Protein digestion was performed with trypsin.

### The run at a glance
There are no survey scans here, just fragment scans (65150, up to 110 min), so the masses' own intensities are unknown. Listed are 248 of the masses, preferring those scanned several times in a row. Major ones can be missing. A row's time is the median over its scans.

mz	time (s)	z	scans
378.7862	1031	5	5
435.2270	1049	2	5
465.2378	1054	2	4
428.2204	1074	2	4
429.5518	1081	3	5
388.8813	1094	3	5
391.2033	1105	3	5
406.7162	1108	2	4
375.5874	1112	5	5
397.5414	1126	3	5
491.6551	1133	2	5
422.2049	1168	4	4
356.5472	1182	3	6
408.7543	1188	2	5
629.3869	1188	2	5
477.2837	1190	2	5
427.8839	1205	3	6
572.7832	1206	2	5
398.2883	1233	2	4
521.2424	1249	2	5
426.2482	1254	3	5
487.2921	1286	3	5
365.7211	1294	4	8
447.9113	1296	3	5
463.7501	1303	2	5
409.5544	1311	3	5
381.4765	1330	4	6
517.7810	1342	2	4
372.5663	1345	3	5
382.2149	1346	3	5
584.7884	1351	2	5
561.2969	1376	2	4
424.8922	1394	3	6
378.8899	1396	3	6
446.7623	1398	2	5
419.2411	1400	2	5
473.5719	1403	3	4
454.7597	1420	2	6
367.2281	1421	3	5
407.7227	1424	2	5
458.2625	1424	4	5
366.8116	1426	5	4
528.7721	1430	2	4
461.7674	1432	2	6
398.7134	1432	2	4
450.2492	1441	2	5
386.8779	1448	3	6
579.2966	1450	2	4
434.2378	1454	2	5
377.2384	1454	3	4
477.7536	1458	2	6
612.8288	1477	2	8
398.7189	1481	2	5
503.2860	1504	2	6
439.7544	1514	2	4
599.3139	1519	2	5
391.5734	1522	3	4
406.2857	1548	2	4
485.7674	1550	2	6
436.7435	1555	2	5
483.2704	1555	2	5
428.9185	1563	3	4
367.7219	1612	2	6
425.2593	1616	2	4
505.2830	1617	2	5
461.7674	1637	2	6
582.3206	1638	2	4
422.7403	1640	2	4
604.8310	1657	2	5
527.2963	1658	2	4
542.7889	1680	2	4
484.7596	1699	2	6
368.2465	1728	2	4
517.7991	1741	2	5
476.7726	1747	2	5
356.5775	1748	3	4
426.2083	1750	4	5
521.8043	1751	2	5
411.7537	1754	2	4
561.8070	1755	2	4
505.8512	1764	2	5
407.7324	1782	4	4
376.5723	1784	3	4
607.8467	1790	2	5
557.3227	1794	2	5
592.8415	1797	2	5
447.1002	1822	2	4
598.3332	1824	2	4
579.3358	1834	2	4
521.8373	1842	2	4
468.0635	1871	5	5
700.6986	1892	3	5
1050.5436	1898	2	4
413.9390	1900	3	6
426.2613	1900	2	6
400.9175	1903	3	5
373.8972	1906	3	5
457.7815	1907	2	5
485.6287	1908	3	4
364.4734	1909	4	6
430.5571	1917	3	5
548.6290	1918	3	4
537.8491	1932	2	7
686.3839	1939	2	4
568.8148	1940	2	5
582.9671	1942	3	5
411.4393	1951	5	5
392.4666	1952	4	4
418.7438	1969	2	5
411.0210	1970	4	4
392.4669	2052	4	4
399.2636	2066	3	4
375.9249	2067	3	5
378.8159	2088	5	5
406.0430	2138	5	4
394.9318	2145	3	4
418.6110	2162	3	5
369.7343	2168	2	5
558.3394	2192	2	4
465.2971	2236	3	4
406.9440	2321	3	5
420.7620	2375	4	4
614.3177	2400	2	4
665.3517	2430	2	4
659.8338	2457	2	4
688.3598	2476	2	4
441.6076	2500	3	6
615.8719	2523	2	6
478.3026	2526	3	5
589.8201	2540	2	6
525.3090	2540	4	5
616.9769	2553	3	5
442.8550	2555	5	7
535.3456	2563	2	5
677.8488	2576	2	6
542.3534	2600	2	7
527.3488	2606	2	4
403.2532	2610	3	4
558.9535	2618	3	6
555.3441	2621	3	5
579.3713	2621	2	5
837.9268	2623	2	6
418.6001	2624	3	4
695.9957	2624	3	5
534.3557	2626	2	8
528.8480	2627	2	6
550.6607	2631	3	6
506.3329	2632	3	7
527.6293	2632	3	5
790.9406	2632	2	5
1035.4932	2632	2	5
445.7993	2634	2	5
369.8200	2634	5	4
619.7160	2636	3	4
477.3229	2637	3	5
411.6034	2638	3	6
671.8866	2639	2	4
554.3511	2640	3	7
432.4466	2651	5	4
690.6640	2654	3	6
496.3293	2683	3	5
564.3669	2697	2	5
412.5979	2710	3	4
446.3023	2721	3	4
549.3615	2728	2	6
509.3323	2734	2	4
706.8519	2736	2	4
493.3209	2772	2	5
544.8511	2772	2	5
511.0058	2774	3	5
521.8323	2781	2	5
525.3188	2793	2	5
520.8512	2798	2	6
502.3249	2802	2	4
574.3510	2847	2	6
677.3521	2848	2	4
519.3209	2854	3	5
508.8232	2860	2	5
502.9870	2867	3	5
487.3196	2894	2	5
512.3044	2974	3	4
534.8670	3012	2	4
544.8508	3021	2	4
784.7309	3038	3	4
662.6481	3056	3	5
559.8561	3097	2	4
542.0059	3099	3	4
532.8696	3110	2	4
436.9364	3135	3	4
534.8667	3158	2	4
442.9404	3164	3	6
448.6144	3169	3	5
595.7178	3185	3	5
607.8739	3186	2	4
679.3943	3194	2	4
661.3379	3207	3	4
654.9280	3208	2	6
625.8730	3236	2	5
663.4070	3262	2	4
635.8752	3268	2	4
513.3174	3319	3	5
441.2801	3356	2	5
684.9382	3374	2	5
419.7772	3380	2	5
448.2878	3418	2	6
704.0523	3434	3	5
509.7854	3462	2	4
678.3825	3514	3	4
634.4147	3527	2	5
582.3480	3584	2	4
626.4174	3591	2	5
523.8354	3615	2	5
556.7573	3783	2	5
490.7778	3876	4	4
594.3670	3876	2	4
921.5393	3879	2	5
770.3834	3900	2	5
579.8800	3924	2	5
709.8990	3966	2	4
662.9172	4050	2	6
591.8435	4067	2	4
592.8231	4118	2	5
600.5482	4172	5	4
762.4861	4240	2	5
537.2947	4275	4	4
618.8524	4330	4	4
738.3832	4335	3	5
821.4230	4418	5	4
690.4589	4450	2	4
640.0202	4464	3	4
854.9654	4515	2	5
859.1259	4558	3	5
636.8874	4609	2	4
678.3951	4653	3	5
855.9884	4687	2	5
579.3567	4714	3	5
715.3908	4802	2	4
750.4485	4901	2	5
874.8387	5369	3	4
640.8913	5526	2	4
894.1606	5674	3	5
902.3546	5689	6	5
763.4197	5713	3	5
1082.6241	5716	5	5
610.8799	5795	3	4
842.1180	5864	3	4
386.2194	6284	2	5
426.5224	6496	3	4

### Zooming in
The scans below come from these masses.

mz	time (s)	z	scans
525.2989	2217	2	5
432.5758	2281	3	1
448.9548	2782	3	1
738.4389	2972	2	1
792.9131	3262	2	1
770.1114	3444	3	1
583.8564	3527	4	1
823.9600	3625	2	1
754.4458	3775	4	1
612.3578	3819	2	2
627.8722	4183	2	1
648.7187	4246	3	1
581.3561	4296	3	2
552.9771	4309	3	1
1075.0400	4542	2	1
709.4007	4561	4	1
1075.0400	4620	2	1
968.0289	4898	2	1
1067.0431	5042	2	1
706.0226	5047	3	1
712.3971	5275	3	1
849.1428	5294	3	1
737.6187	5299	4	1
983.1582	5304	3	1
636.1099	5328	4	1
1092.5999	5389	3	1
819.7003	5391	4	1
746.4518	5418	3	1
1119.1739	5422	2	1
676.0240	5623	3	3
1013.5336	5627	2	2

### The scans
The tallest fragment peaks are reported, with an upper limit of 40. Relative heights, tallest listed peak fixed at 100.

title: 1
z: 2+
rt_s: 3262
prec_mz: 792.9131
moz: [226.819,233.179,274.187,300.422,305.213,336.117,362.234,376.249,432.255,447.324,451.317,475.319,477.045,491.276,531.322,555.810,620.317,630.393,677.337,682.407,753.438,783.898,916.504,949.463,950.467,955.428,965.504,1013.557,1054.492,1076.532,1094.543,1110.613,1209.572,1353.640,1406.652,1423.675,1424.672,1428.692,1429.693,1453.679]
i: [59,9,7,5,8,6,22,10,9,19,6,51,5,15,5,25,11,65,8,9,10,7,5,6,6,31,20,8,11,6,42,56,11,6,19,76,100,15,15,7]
Proposed peptide: [+304.2071]-ADEGYDVVGTVR
Posterior probability: 0.99
Marked peaks: 274.187 [y2] | 305.213 [intact tag] | 336.117 [GYD internal] | 376.249 [b1] | 432.255 [y4] | 491.276 [b2] | 531.322 [y5] | 620.317 [b3] | 630.393 [y6] | 677.337 [b4] | 783.898 [parent-H2O++] | 955.428 [b6] | 965.504 [y9] | 1054.492 [b7] | 1076.532 [y10-H2O] | 1094.543 [y10] | 1209.572 [y11]

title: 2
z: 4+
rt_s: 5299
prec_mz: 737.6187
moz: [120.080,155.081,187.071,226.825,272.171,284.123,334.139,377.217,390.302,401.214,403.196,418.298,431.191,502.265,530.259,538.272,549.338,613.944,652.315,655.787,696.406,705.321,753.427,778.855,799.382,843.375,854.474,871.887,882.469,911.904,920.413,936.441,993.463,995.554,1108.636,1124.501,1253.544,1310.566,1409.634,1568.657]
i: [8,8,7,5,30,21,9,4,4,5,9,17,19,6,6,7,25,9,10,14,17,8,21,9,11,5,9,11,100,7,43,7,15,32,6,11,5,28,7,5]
Proposed peptide: [+304.2071]-IMFGEILPGEFVGEMGHFNHEPR
Posterior probability: 0.99
Marked peaks: 120.080 [imm F] | 155.081 [PG internal] | 187.071 [GE internal] | 272.171 [y2] | 284.123 [PGE internal] | 334.139 [FGE internal] | 390.302 [a1] | 401.214 [y3] | 418.298 [b1] | 431.191 [PGEF internal] | 530.259 [PGEFV internal] | 538.272 [y4] | 549.338 [b2] | 613.944 [y16+++] | 652.315 [y5] | 655.787 [y11++] | 696.406 [b3] | 705.321 [y12++] | 753.427 [b4] | 778.855 [y13++] | 799.382 [y6] | 843.375 [y14++] | 854.474 [a5] | 871.887 [y15++] | 882.469 [b5] | 911.904 [y16-NH3++] | 920.413 [y16++] | 936.441 [y7] | 993.463 [y8] | 995.554 [b6] | 1108.636 [b7] | 1124.501 [y9] | 1253.544 [y10] | 1310.566 [y11] | 1409.634 [y12]

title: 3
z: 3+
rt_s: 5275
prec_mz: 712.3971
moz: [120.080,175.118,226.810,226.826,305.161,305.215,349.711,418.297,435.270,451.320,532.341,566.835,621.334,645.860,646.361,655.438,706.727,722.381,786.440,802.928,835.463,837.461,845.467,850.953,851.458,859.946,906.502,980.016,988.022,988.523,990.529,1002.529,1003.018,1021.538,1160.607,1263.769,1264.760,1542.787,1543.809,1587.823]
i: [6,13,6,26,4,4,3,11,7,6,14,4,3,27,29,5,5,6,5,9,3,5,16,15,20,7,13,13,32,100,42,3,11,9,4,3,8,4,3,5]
Proposed peptide: [+304.2071]-LNPSEIRDALTGELFR
Posterior probability: 0.99
Marked peaks: 120.080 [imm F] | 175.118 [y1] | 305.161 [y2-NH3] | 305.215 [intact tag] | 418.297 [b1] | 435.270 [y3] | 532.341 [b2] | 621.334 [y5] | 645.860 [y11++] | 646.361 [y11++ iso1] | 706.727 [parent-NH3+++] | 722.381 [y6] | 786.440 [b12++] | 835.463 [y7] | 845.467 [b5] | 850.953 [b13++] | 851.458 [b13++ iso1] | 906.502 [y8] | 1021.538 [y9] | 1160.607 [y10-NH3]

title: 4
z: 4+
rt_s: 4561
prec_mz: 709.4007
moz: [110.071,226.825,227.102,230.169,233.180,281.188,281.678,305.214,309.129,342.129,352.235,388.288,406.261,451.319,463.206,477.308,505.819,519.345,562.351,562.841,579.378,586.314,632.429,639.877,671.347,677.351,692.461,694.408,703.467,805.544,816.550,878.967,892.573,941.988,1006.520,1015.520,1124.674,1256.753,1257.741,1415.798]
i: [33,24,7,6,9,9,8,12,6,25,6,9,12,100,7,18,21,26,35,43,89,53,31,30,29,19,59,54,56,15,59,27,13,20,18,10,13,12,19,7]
Proposed peptide: [+304.2071]-TIIALHGNPGHPEDWSLLQK[+304.2071]
Posterior probability: 0.99
Marked peaks: 110.071 [imm H] | 227.102 [PE internal] | 281.678 [y2-NH3++] | 305.214 [intact tag] | 309.129 [HGN internal] | 342.129 [PED internal] | 406.261 [b1] | 451.319 [y1] | 477.308 [b6++] | 505.819 [b7++] | 519.345 [b2] | 562.351 [y2-NH3] | 562.841 [b8++] | 579.378 [y2] | 586.314 [b14+++] | 632.429 [b3] | 639.877 [b10++] | 677.351 [b16+++] | 692.461 [y3] | 703.467 [b4] | 805.544 [y4] | 816.550 [b5] | 878.967 [b14++] | 892.573 [y5] | 1006.520 [b16-H2O++] | 1015.520 [b16++] | 1124.674 [b8] | 1415.798 [b11]

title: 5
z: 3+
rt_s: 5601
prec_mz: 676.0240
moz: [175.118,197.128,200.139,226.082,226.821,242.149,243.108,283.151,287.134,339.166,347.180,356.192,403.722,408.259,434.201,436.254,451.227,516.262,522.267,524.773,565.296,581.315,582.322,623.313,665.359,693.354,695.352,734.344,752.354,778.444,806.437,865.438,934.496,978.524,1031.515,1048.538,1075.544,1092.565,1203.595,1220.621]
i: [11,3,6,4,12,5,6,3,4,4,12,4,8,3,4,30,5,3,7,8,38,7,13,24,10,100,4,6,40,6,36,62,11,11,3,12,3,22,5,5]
Proposed peptide: [+304.2071]-MQ[+0.9840]QLQNIIETAFER
Posterior probability: 0.99
Marked peaks: 175.118 [y1] | 242.149 [QL internal] | 243.108 [QN internal] | 287.134 [y2-NH3] | 356.192 [LQN internal] | 408.259 [a1] | 434.201 [y3-NH3] | 436.254 [b1] | 451.227 [y3] | 522.267 [y4] | 565.296 [b2] | 623.313 [y5] | 665.359 [a3] | 693.354 [b3] | 734.344 [y6-H2O] | 752.354 [y6] | 778.444 [a4] | 806.437 [b4] | 865.438 [y7] | 934.496 [b5] | 978.524 [y8] | 1031.515 [b6-NH3] | 1048.538 [b6] | 1075.544 [y9-NH3] | 1092.565 [y9] | 1203.595 [y10-NH3] | 1220.621 [y10]

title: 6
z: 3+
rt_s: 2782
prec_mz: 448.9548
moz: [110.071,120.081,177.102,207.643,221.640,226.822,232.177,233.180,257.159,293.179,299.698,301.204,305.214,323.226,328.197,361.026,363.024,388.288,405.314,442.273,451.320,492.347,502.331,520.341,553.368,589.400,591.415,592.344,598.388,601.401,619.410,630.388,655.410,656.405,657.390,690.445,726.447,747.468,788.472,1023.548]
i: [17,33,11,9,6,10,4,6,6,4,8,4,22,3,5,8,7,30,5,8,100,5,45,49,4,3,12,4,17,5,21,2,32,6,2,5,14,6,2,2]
Proposed peptide: K[+304.2071]SVAGFK[+304.2071]
Posterior probability: 0.80
Marked peaks: 120.081 [imm F] | 299.698 [y2++] | 301.204 [b3-H2O++] | 305.214 [intact tag] | 405.314 [a1] | 451.320 [y1] | 492.347 [a2] | 502.331 [b2-H2O] | 520.341 [b2] | 591.415 [a3] | 598.388 [y2] | 601.401 [b3-H2O] | 619.410 [b3] | 655.410 [y3] | 690.445 [b4] | 726.447 [y4] | 747.468 [b5]

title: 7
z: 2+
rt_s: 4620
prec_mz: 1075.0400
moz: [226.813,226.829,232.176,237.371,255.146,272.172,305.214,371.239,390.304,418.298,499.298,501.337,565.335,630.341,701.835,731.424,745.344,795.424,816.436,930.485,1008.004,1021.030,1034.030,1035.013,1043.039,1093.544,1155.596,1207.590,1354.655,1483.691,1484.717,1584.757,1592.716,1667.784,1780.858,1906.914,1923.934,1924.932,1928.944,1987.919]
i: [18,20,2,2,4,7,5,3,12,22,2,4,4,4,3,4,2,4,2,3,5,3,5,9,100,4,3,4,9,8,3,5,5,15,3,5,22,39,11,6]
Proposed peptide: [+304.2071]-LM[+15.9949]TEFNYNSVMQVPR
Posterior probability: 0.99
Marked peaks: 255.146 [y2-NH3] | 272.172 [y2] | 305.214 [intact tag] | 371.239 [y3] | 390.304 [a1] | 418.298 [b1] | 499.298 [y4] | 501.337 [b2-CH4SO] | 565.335 [b2] | 630.341 [y5] | 731.424 [b4-CH4SO] | 795.424 [b4] | 816.436 [y7] | 930.485 [y8] | 1043.039 [parent-CH4SO++] | 1093.544 [y9] | 1155.596 [b7-CH4SO] | 1207.590 [y10] | 1354.655 [y11] | 1483.691 [y12] | 1584.757 [y13] | 1667.784 [y14-CH4SO]

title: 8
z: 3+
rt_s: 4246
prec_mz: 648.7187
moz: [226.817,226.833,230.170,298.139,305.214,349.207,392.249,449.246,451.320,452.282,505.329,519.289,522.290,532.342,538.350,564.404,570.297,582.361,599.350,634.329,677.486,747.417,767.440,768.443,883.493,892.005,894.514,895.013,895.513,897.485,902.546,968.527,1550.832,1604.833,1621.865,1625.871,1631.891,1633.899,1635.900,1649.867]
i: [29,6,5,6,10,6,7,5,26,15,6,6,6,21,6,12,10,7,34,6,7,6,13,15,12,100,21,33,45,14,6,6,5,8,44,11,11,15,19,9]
Proposed peptide: [+304.2071]-SLFNDRTELLK[+304.2071]
Posterior probability: 0.99
Marked peaks: 305.214 [intact tag] | 392.249 [b1] | 451.320 [y1] | 505.329 [b2] | 519.289 [b6++] | 532.342 [y6++] | 564.404 [y2] | 634.329 [b8++] | 677.486 [y3] | 747.417 [b10++] | 768.443 [y10-NH3++]

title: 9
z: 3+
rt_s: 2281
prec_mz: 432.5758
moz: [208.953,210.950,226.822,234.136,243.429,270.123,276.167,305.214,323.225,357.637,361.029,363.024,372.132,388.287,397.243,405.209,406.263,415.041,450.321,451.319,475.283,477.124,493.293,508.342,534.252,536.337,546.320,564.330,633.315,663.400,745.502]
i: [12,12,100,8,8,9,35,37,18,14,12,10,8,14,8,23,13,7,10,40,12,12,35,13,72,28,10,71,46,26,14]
Proposed peptide: [+304.2071]-TSAVVEETR
Posterior probability: 0.99
Marked peaks: 276.167 [y2] | 305.214 [intact tag] | 405.209 [y3] | 406.263 [b1] | 475.283 [b2-H2O] | 493.293 [b2] | 534.252 [y4] | 536.337 [a3] | 546.320 [b3-H2O] | 564.330 [b3] | 633.315 [y5] | 663.400 [b4]

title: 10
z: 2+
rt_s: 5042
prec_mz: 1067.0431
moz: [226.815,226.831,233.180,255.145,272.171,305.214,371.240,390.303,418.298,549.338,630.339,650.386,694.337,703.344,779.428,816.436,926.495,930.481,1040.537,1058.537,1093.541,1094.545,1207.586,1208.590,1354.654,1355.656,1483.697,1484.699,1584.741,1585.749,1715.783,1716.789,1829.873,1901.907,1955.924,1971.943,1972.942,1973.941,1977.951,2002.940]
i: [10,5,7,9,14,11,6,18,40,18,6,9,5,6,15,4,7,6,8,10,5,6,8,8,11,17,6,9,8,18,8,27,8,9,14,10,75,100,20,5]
Compared with scan 7, this peptide measures about 15.99 Da lighter. The peaks in common include that scan's y5, y7, y8, y9, y10, y11, y12 and y13. Moved by the same mass: scan 7's b2 to 549.338, b4 to 779.428.
Proposed peptide: [+304.2071]-LMTEFNYNSVMQVPR
Posterior probability: 0.99
Marked peaks: 255.145 [y2-NH3] | 272.171 [y2] | 305.214 [intact tag] | 371.240 [y3] | 390.303 [a1] | 418.298 [b1] | 549.338 [b2] | 630.339 [y5] | 650.386 [b3] | 779.428 [b4] | 816.436 [y7] | 926.495 [b5] | 930.481 [y8] | 1040.537 [b6] | 1058.537 [parent-NH3++] | 1093.541 [y9] | 1094.545 [y9 iso1] | 1207.586 [y10] | 1208.590 [y10 iso1] | 1354.654 [y11] | 1355.656 [y11 iso1] | 1483.697 [y12] | 1484.699 [y12 iso1] | 1584.741 [y13] | 1715.783 [y14]

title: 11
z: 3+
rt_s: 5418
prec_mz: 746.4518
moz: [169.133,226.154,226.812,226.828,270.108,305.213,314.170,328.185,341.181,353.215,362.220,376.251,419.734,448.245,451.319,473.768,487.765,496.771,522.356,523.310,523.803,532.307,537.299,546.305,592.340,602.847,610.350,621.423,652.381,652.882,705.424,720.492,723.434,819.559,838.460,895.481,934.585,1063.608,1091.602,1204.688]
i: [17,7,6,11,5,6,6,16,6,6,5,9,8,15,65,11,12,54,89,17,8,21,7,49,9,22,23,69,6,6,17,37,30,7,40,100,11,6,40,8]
Proposed peptide: [+304.2071]-AFSIDGPVLVDVVVAK[+304.2071]
Posterior probability: 0.99
Marked peaks: 270.108 [DGP internal] | 305.213 [intact tag] | 314.170 [VDV internal] | 328.185 [LVD internal] | 376.251 [b1] | 451.319 [y1] | 522.356 [y2] | 592.340 [b3-H2O] | 610.350 [b3] | 621.423 [y3] | 705.424 [b4-H2O] | 720.492 [y4] | 723.434 [b4] | 819.559 [y5] | 838.460 [b5] | 895.481 [b6] | 934.585 [y6] | 1063.608 [a8] | 1091.602 [b8] | 1204.688 [b9]

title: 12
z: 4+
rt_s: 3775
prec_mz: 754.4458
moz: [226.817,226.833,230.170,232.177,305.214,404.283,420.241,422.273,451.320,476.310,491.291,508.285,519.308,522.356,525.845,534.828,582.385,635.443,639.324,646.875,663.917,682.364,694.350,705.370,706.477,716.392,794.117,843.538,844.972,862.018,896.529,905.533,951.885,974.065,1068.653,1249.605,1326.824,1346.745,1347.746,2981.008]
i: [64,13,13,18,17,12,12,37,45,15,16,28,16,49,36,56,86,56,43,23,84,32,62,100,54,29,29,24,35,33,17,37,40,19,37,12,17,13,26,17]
Proposed peptide: [+304.2071]-VDK[+304.2071]VIYPGLESHPQHALAK[+304.2071]
Posterior probability: 0.99
Marked peaks: 305.214 [intact tag] | 404.283 [b1] | 422.273 [y5++] | 451.320 [y1] | 476.310 [b3++] | 519.308 [b2] | 522.356 [y2] | 525.845 [b4++] | 534.828 [y7++] | 582.385 [b5++] | 635.443 [y3] | 646.875 [y9++] | 663.917 [b6++] | 706.477 [y4] | 794.117 [b16+++] | 843.538 [y5] | 844.972 [y13++] | 862.018 [b10++] | 896.529 [b11-H2O++] | 905.533 [b11++] | 974.065 [b12++] | 1068.653 [y7] | 1326.824 [b6]

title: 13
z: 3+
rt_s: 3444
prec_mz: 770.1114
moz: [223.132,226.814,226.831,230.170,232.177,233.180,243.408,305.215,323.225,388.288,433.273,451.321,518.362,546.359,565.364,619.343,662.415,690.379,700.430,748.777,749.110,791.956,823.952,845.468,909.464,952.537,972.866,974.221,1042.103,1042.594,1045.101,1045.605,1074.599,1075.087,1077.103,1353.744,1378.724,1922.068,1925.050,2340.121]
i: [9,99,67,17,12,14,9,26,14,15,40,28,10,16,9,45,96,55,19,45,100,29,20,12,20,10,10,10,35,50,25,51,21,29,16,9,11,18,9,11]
Proposed peptide: [+304.2071]-QLM[+15.9949]TDFTGK[+304.2071]PNK[+304.2071]
Posterior probability: 0.99
Marked peaks: 305.215 [intact tag] | 433.273 [b1] | 451.321 [y1] | 518.362 [a2] | 546.359 [b2] | 565.364 [y2] | 662.415 [y3] | 700.430 [y7++] | 748.777 [parent-CH4SO+++] | 749.110 [parent-CH4SO+++ iso1] | 823.952 [b9++] | 845.468 [b5-CH4SO] | 909.464 [b5]

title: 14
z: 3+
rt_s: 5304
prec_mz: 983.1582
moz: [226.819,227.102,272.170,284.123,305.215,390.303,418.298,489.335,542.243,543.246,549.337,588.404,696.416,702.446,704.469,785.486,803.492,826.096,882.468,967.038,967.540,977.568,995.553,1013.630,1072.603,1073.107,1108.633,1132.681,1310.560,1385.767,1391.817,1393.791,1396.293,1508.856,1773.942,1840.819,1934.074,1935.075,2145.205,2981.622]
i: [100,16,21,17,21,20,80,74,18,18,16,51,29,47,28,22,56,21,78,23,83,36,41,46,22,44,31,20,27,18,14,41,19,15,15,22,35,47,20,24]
Same neutral mass as scan 2, in a different charge state and at about the same time. Recurring here: that scan's b1, b2, b5, b6, b7, y2 and y11.
Proposed peptide: [+304.2071]-IMFGEILPGEFVGEMGHFNHEPR
Posterior probability: 0.90
Marked peaks: 272.170 [y2] | 284.123 [PGE internal] | 305.215 [intact tag] | 390.303 [a1] | 418.298 [b1] | 549.337 [b2] | 882.468 [b5] | 995.553 [b6] | 1108.633 [b7] | 1310.560 [y11]
Looks chimeric with: [+304.2071]-LAVNTPIPESLDFLNAELPK[+304.2071]R, charge 3, m/z 982.57; its peaks: 489.335 [b2] | 588.404 [b3] | 702.446 [b4] | 704.469 [y3] | 803.492 [b5] | 1013.630 [b7]

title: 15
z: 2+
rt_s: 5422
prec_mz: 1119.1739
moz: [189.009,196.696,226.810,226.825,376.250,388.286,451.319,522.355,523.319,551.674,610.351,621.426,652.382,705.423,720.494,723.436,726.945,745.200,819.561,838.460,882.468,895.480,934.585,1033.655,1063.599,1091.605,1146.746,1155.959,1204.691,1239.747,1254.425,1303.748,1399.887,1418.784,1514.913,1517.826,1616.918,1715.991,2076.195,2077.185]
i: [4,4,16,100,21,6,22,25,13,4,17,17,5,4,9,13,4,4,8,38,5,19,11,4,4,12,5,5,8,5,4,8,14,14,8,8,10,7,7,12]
Same neutral mass as scan 11, in a different charge state and at about the same time. Recurring here: that scan's b8, b9, y1, y2, y3, y4, y5 and y6.
Proposed peptide: [+304.2071]-AFSIDGPVLVDVVVAK[+304.2071]
Posterior probability: 0.99
Marked peaks: 376.250 [b1] | 451.319 [y1] | 522.355 [y2] | 523.319 [b2] | 610.351 [b3] | 621.426 [y3] | 705.423 [b4-H2O] | 720.494 [y4] | 723.436 [b4] | 819.561 [y5] | 838.460 [b5] | 895.480 [b6] | 934.585 [y6] | 1033.655 [y7] | 1091.605 [b8] | 1146.746 [y8] | 1204.691 [b9] | 1303.748 [b10] | 1399.887 [y11] | 1418.784 [b11] | 1514.913 [y12] | 1616.918 [b13] | 1715.991 [b14]

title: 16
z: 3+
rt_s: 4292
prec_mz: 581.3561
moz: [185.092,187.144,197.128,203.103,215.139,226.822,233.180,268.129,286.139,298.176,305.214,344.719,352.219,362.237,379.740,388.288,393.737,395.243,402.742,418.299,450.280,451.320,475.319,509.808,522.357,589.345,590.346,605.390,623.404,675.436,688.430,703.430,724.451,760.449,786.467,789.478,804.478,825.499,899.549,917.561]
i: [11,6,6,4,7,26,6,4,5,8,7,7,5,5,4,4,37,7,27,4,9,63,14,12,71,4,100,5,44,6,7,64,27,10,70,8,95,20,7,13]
Proposed peptide: [+304.2071]-GLDITITTTAK[+304.2071]
Posterior probability: 0.99
Marked peaks: 185.092 [TT-H2O internal] | 187.144 [IT-CO internal] | 197.128 [IT-H2O internal] | 203.103 [TT internal] | 215.139 [IT internal] | 305.214 [intact tag] | 362.237 [b1] | 451.320 [y1] | 475.319 [b2] | 522.357 [y2] | 590.346 [b3] | 605.390 [y3-H2O] | 623.404 [y3] | 675.436 [a4] | 703.430 [b4] | 724.451 [y4] | 786.467 [b5-H2O] | 804.478 [b5] | 825.499 [y5] | 899.549 [b6-H2O] | 917.561 [b6]

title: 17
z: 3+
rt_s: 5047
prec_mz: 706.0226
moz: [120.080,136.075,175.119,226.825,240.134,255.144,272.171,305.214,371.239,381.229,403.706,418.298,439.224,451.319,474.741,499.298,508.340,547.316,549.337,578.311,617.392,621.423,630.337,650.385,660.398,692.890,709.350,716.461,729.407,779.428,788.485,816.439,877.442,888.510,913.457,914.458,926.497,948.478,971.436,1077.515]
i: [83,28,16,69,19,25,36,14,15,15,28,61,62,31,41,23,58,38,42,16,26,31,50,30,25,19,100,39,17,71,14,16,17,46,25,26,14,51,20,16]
Relative to scan 10, the neutral mass is about 17.03 Da lighter. Shared peaks include that scan's b2, b3, b4, b5, y2, y3, y5 and y7. Shifted by that mass: scan 10's y8 to 913.457.
Proposed peptide: [+304.2071]-LMTEFNYN[-17.0265]SVMQVPR
Posterior probability: 0.55
Could also be: [+304.2071]-LMTEFN[-17.0265]YNSVMQVPR - 0.20
Marked peaks (first sequence): 120.080 [imm F] | 136.075 [imm Y] | 175.119 [y1] | 255.144 [y2-NH3] | 272.171 [y2] | 305.214 [intact tag] | 371.239 [y3] | 418.298 [b1] | 499.298 [y4] | 549.337 [b2] | 630.337 [y5] | 650.385 [b3] | 729.407 [y6] | 779.428 [b4] | 816.439 [y7] | 913.457 [y8] | 914.458 [y8 iso1] | 926.497 [b5]

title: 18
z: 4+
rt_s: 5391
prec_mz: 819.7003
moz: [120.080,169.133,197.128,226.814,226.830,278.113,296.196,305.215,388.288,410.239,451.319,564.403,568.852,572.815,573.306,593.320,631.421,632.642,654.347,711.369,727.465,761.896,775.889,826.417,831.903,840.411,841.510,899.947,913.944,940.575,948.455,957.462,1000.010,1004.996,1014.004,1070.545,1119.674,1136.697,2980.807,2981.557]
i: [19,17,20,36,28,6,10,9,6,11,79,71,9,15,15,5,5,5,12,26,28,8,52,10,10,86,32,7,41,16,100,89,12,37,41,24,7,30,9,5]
Proposed peptide: [+304.2071]-LGRPTEGEYNEEFSLLPVVNYLK[+304.2071]
Posterior probability: 0.99
Marked peaks: 120.080 [imm F] | 169.133 [PV-CO internal] | 197.128 [PV internal] | 278.113 [YN internal] | 296.196 [PVV internal] | 305.215 [intact tag] | 410.239 [PVVN internal] | 451.319 [y1] | 564.403 [y2] | 568.852 [y7++] | 572.815 [b8++] | 631.421 [b3] | 654.347 [b9++] | 711.369 [b10++] | 727.465 [y3] | 775.889 [b11++] | 831.903 [b12-NH3++] | 840.411 [b12++] | 841.510 [y4] | 913.944 [b13++] | 940.575 [y5] | 948.455 [b14-H2O++] | 957.462 [b14++] | 1004.996 [b15-H2O++] | 1014.004 [b15++] | 1070.545 [b16++] | 1119.674 [y7-NH3] | 1136.697 [y7]

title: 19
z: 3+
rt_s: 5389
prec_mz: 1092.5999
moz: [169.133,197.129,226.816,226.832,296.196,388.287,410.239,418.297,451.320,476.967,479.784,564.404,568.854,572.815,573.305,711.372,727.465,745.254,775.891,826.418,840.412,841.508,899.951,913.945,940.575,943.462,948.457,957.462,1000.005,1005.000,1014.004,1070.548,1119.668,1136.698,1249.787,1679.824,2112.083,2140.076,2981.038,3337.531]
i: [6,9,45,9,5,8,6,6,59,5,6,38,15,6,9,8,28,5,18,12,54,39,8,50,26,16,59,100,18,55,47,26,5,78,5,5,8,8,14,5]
The same neutral mass as scan 18, in a different charge state and at about the same time. Recurring here: scan 18's b16++, y1, y2, y3, y4, y5, y7 and y7++.
Proposed peptide: [+304.2071]-LGRPTEGEYNEEFSLLPVVNYLK[+304.2071]
Posterior probability: 0.99
Marked peaks: 169.133 [PV-CO internal] | 197.129 [PV internal] | 296.196 [PVV internal] | 410.239 [PVVN internal] | 418.297 [b1] | 451.320 [y1] | 479.784 [b6++] | 564.404 [y2] | 568.854 [y7++] | 572.815 [b8++] | 573.305 [PVVNY internal] | 711.372 [b10++] | 727.465 [y3] | 775.891 [b11++] | 840.412 [b12++] | 841.508 [y4] | 913.945 [b13++] | 940.575 [y5] | 948.457 [b14-H2O++] | 957.462 [b14++] | 1005.000 [b15-H2O++] | 1014.004 [b15++] | 1070.548 [b16++] | 1119.668 [y7-NH3] | 1136.698 [y7] | 1249.787 [y8] | 1679.824 [b12] | 2112.083 [a16] | 2140.076 [b16]

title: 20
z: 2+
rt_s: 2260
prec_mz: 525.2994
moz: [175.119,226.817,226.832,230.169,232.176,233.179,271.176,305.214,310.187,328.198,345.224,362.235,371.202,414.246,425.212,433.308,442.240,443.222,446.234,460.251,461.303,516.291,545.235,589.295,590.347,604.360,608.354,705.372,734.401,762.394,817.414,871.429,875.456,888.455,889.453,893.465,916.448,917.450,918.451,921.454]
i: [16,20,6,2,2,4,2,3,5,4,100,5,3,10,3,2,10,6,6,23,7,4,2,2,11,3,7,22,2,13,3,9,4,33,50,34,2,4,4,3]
Proposed peptide: [+304.2071]-ADVDGLR
Posterior probability: 0.55
Marked peaks: 175.119 [y1] | 271.176 [y2-NH3] | 305.214 [intact tag] | 328.198 [y3-NH3] | 345.224 [y3] | 442.240 [y4-H2O] | 443.222 [y4-NH3] | 460.251 [y4] | 516.291 [parent-H2O++] | 590.347 [b3] | 705.372 [b4] | 734.401 [a5] | 762.394 [b5]

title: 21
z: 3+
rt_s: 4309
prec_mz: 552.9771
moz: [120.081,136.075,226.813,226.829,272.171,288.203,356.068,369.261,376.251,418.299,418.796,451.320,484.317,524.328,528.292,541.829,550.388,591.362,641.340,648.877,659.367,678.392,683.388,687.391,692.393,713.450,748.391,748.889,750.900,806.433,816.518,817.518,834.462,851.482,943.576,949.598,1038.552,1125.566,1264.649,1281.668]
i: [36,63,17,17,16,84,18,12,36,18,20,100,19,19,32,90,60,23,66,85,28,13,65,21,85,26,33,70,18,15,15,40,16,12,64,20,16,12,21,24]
Proposed peptide: [+304.2071]-APEGFFYLRPR
Posterior probability: 0.99
Marked peaks: 120.081 [imm F] | 136.075 [imm Y] | 272.171 [y2] | 376.251 [b1] | 524.328 [y4-NH3] | 528.292 [y8++] | 641.340 [y10++] | 659.367 [b4] | 687.391 [y5-NH3] | 806.433 [b5] | 834.462 [y6-NH3] | 851.482 [y6] | 1038.552 [y8-NH3] | 1264.649 [y10-NH3] | 1281.668 [y10]

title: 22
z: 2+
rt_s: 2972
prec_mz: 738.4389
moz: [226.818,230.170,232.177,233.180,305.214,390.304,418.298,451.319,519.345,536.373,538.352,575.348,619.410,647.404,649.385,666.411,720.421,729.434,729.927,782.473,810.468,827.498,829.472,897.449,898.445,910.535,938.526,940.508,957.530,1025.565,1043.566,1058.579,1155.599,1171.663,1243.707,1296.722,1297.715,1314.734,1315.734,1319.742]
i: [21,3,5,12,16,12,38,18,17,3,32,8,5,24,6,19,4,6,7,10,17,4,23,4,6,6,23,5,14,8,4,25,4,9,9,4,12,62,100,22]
Proposed peptide: [+304.2071]-LTQYQSK[+304.2071]
Posterior probability: 0.99
Marked peaks: 305.214 [intact tag] | 390.304 [a1] | 418.298 [b1] | 451.319 [y1] | 519.345 [b2] | 538.352 [y2] | 619.410 [a3] | 647.404 [b3] | 649.385 [y3-NH3] | 666.411 [y3] | 729.434 [parent-H2O++] | 729.927 [parent-NH3++] | 782.473 [a4] | 810.468 [b4] | 829.472 [y4] | 910.535 [a5] | 938.526 [b5] | 940.508 [y5-NH3] | 957.530 [y5] | 1025.565 [b6] | 1058.579 [y6]

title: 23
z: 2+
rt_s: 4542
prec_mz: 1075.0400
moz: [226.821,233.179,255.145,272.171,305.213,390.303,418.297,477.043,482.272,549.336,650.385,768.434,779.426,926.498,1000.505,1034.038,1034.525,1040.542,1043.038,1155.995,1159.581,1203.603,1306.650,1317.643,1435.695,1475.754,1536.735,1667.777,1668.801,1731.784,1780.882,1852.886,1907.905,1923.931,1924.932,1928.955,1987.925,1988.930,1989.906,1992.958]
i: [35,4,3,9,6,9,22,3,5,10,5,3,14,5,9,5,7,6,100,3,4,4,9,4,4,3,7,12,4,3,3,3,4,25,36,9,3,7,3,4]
Against scan 10, the neutral mass is about 15.99 Da heavier. The peaks in common include scan 10's b1, b2, b3, b4, b5, b6 and y2. Shifted by that mass: scan 10's y14 to 1731.784.
Proposed peptide: [+304.2071]-LMTEFNYNSVM[+15.9949]QVPR
Posterior probability: 0.99
Marked peaks: 255.145 [y2-NH3] | 272.171 [y2] | 305.213 [intact tag] | 390.303 [a1] | 418.297 [b1] | 482.272 [y4-NH3] | 549.336 [b2] | 650.385 [b3] | 768.434 [y7-CH4SO] | 779.426 [b4] | 926.498 [b5] | 1040.542 [b6] | 1043.038 [parent-CH4SO++] | 1159.581 [y10-CH4SO] | 1203.603 [b7] | 1306.650 [y11-CH4SO] | 1317.643 [b8] | 1435.695 [y12-CH4SO] | 1536.735 [y13-CH4SO] | 1667.777 [y14-CH4SO] | 1731.784 [y14]

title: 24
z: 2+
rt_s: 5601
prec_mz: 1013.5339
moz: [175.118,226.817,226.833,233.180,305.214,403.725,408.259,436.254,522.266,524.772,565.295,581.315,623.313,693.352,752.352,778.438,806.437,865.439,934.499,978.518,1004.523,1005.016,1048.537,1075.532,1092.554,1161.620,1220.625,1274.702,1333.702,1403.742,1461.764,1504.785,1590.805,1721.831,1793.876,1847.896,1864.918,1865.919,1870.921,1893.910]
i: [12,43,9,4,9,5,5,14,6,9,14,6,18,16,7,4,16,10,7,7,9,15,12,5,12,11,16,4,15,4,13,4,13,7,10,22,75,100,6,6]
Same neutral mass as scan 5, in a different charge state and at about the same time. Shared peaks include that scan's y1, y4, y5, y6, y7, y8, y9 and y10.
Proposed peptide: [+304.2071]-MQ[+0.9840]QLQNIIETAFER
Posterior probability: 0.99
Marked peaks: 175.118 [y1] | 305.214 [intact tag] | 408.259 [a1] | 436.254 [b1] | 522.266 [y4] | 565.295 [b2] | 623.313 [y5] | 693.352 [b3] | 752.352 [y6] | 778.438 [a4] | 806.437 [b4] | 865.439 [y7] | 934.499 [b5] | 978.518 [y8] | 1004.523 [parent-H2O++] | 1005.016 [parent-NH3++] | 1048.537 [b6] | 1075.532 [y9-NH3] | 1092.554 [y9] | 1161.620 [b7] | 1220.625 [y10] | 1274.702 [b8] | 1333.702 [y11] | 1403.742 [b9] | 1461.764 [y12] | 1504.785 [b10] | 1590.805 [y13]

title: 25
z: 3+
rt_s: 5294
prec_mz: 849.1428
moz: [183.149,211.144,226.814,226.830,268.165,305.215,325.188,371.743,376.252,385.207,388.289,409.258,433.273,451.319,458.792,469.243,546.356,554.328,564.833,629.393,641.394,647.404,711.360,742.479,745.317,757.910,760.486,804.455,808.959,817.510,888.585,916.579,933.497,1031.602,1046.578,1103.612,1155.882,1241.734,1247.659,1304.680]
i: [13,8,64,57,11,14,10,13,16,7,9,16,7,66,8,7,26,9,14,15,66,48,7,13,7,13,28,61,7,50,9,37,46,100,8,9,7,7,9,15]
Proposed peptide: [+304.2071]-AGLTLGVDPLGGSGIEYW[+3.9949]K[+304.2071]
Posterior probability: 0.90
Marked peaks: 183.149 [PL-CO internal] | 211.144 [PL internal] | 268.165 [PLG internal] | 305.215 [intact tag] | 325.188 [PLGG internal] | 376.252 [b1] | 385.207 [LGVD internal] | 433.273 [b2] | 451.319 [y1] | 469.243 [PLGGSG internal] | 546.356 [b3] | 629.393 [b4-H2O] | 641.394 [y2] | 647.404 [b4] | 742.479 [b5-H2O] | 757.910 [y11++] | 760.486 [b5] | 804.455 [y3] | 817.510 [b6] | 888.585 [a7] | 916.579 [b7] | 933.497 [y4] | 1031.602 [b8] | 1046.578 [y5] | 1103.612 [y6] | 1241.734 [b10] | 1247.659 [y8] | 1304.680 [y9]

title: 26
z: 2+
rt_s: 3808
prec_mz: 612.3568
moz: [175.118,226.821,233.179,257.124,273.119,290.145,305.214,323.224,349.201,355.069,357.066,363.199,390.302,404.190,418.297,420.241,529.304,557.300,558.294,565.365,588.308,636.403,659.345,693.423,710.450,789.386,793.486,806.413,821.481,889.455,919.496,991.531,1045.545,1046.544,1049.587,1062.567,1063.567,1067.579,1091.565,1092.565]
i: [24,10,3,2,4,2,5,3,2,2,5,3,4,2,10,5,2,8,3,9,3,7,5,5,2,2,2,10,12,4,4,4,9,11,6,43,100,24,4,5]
Proposed peptide: [+304.2071]-LFAGQIDR
Posterior probability: 0.99
Marked peaks: 175.118 [y1] | 257.124 [AGQ internal] | 273.119 [y2-NH3] | 290.145 [y2] | 305.214 [intact tag] | 390.302 [a1] | 404.190 [FAGQ internal] | 418.297 [b1] | 565.365 [b2] | 588.308 [y5] | 636.403 [b3] | 659.345 [y6] | 693.423 [b4] | 789.386 [y7-NH3] | 793.486 [a5] | 806.413 [y7] | 821.481 [b5] | 1049.587 [b7]

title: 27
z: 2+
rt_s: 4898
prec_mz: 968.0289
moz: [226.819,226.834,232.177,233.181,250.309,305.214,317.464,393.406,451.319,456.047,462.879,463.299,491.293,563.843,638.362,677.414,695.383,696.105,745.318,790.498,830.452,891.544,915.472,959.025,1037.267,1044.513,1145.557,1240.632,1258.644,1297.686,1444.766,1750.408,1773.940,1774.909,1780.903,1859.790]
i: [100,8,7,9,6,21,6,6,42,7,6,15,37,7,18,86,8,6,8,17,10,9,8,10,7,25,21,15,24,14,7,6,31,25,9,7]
Proposed peptide: [+304.2071]-WFGYGETLPEK[+304.2071]
Posterior probability: 0.99
Marked peaks: 305.214 [intact tag] | 451.319 [y1] | 463.299 [a1] | 491.293 [b1] | 638.362 [b2] | 677.414 [y3] | 695.383 [b3] | 790.498 [y4] | 891.544 [y5] | 915.472 [b5] | 959.025 [parent-H2O++] | 1044.513 [b6] | 1145.557 [b7] | 1240.632 [b8-H2O] | 1258.644 [b8] | 1297.686 [y9] | 1444.766 [y10]

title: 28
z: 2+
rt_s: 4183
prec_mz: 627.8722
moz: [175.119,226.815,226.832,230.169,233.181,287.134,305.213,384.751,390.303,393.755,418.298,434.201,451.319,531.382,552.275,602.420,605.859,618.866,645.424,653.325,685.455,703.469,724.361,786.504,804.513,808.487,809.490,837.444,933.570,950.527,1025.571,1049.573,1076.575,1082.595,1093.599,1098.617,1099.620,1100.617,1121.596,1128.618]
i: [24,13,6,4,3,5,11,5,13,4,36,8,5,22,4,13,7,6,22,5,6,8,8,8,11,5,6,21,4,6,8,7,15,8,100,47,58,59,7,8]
Proposed peptide: [+304.2071]-ILATTFER
Posterior probability: 0.99
Marked peaks: 175.119 [y1] | 287.134 [y2-NH3] | 305.213 [intact tag] | 390.303 [a1] | 418.298 [b1] | 434.201 [y3-NH3] | 531.382 [b2] | 552.275 [y4] | 602.420 [b3] | 618.866 [parent-H2O++] | 653.325 [y5] | 685.455 [b4-H2O] | 703.469 [b4] | 724.361 [y6] | 786.504 [b5-H2O] | 804.513 [b5] | 837.444 [y7] | 933.570 [b6-H2O]

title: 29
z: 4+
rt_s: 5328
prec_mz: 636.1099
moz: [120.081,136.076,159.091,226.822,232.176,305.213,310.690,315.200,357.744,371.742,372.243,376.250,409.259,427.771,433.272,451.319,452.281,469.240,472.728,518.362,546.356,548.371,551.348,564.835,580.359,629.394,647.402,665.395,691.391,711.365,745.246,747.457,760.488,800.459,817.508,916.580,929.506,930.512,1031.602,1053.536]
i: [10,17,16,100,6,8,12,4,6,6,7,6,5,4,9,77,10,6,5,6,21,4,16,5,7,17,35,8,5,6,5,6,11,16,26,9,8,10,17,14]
Against scan 25, the neutral mass is about 4.00 Da lighter. The peaks in common include that scan's b2, b3, b4, b5, b6, b7, b8 and y1. Moved by the same mass: that scan's y3 to 800.459, y4 to 929.506.
Proposed peptide: [+304.2071]-AGLTLGVDPLGGSGIEYWK[+304.2071]
Posterior probability: 0.99
Marked peaks: 136.076 [imm Y] | 159.091 [imm W] | 305.213 [intact tag] | 310.690 [y2-NH3++] | 376.250 [b1] | 433.272 [b2] | 451.319 [y1] | 469.240 [PLGGSG internal] | 518.362 [a3] | 546.356 [b3] | 629.394 [b4-H2O] | 647.402 [b4] | 760.488 [b5] | 800.459 [y3] | 817.508 [b6] | 916.580 [b7] | 929.506 [y4] | 930.512 [y4 iso1] | 1031.602 [b8]

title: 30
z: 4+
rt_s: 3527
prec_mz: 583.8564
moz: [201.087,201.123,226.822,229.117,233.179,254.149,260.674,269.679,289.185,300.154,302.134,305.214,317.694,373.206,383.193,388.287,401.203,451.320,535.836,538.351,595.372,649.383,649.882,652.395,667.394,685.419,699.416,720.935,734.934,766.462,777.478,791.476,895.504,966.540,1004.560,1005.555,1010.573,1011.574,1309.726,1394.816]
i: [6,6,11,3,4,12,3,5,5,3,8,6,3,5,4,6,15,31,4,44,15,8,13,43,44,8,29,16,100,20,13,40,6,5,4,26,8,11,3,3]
Proposed peptide: ALK[+304.2071]EPARPMVAIVGGSK[+304.2071]
Posterior probability: 0.99
Marked peaks: 260.674 [y2-H2O++] | 269.679 [y2++] | 289.185 [y3-H2O++] | 305.214 [intact tag] | 317.694 [y4-H2O++] | 451.320 [y1] | 535.836 [b7++] | 538.351 [y2] | 595.372 [y3] | 649.882 [b9++] | 652.395 [y4] | 699.416 [b10++] | 734.934 [b11++] | 791.476 [b12++]

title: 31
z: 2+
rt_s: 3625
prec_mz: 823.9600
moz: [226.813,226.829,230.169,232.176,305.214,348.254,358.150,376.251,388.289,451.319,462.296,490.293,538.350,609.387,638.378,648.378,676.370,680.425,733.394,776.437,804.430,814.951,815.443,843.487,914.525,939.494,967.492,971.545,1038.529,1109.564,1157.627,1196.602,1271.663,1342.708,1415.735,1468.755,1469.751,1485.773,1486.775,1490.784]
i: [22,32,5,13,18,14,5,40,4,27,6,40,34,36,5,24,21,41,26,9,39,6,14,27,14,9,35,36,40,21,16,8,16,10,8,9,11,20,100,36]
Proposed peptide: [+304.2071]-ANWGAYAASK[+304.2071]
Posterior probability: 0.99
Marked peaks: 305.214 [intact tag] | 348.254 [a1] | 358.150 [NWG internal] | 376.251 [b1] | 451.319 [y1] | 462.296 [a2] | 490.293 [b2] | 538.350 [y2] | 609.387 [y3] | 648.378 [a3] | 676.370 [b3] | 680.425 [y4] | 733.394 [b4] | 776.437 [a5] | 804.430 [b5] | 814.951 [parent-H2O++] | 815.443 [parent-NH3++] | 843.487 [y5] | 914.525 [y6] | 939.494 [a6] | 967.492 [b6] | 971.545 [y7] | 1038.529 [b7] | 1109.564 [b8] | 1157.627 [y8] | 1196.602 [b9] | 1271.663 [y9]

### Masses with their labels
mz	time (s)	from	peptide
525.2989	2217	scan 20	[+304.2071]-ADVDGLR (uncertain)
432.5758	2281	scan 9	[+304.2071]-TSAVVEETR
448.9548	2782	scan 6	K[+304.2071]SVAGFK[+304.2071] (uncertain)
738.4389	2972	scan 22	[+304.2071]-LTQYQSK[+304.2071]
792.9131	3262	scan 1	[+304.2071]-ADEGYDVVGTVR
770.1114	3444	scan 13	[+304.2071]-QLM[+15.9949]TDFTGK[+304.2071]PNK[+304.2071]
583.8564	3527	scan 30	ALK[+304.2071]EPARPMVAIVGGSK[+304.2071]
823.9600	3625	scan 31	[+304.2071]-ANWGAYAASK[+304.2071]
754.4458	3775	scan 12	[+304.2071]-VDK[+304.2071]VIYPGLESHPQHALAK[+304.2071]
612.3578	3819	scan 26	[+304.2071]-LFAGQIDR
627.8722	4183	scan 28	[+304.2071]-ILATTFER
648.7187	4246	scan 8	[+304.2071]-SLFNDRTELLK[+304.2071]
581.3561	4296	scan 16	[+304.2071]-GLDITITTTAK[+304.2071]
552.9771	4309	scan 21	[+304.2071]-APEGFFYLRPR
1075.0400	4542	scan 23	[+304.2071]-LMTEFNYNSVM[+15.9949]QVPR
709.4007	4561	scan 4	[+304.2071]-TIIALHGNPGHPEDWSLLQK[+304.2071]
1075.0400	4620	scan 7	[+304.2071]-LM[+15.9949]TEFNYNSVMQVPR
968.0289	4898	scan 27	[+304.2071]-WFGYGETLPEK[+304.2071]
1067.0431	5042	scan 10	[+304.2071]-LMTEFNYNSVMQVPR
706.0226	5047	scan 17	[+304.2071]-LMTEFNYN[-17.0265]SVMQVPR (uncertain)
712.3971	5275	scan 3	[+304.2071]-LNPSEIRDALTGELFR
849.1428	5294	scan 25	[+304.2071]-AGLTLGVDPLGGSGIEYW[+3.9949]K[+304.2071]
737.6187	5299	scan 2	[+304.2071]-IMFGEILPGEFVGEMGHFNHEPR
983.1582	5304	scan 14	[+304.2071]-IMFGEILPGEFVGEMGHFNHEPR
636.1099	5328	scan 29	[+304.2071]-AGLTLGVDPLGGSGIEYWK[+304.2071]
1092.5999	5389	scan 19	[+304.2071]-LGRPTEGEYNEEFSLLPVVNYLK[+304.2071]
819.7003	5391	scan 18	[+304.2071]-LGRPTEGEYNEEFSLLPVVNYLK[+304.2071]
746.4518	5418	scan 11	[+304.2071]-AFSIDGPVLVDVVVAK[+304.2071]
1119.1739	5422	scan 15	[+304.2071]-AFSIDGPVLVDVVVAK[+304.2071]
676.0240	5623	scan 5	[+304.2071]-MQ[+0.9840]QLQNIIETAFER
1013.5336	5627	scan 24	[+304.2071]-MQ[+0.9840]QLQNIIETAFER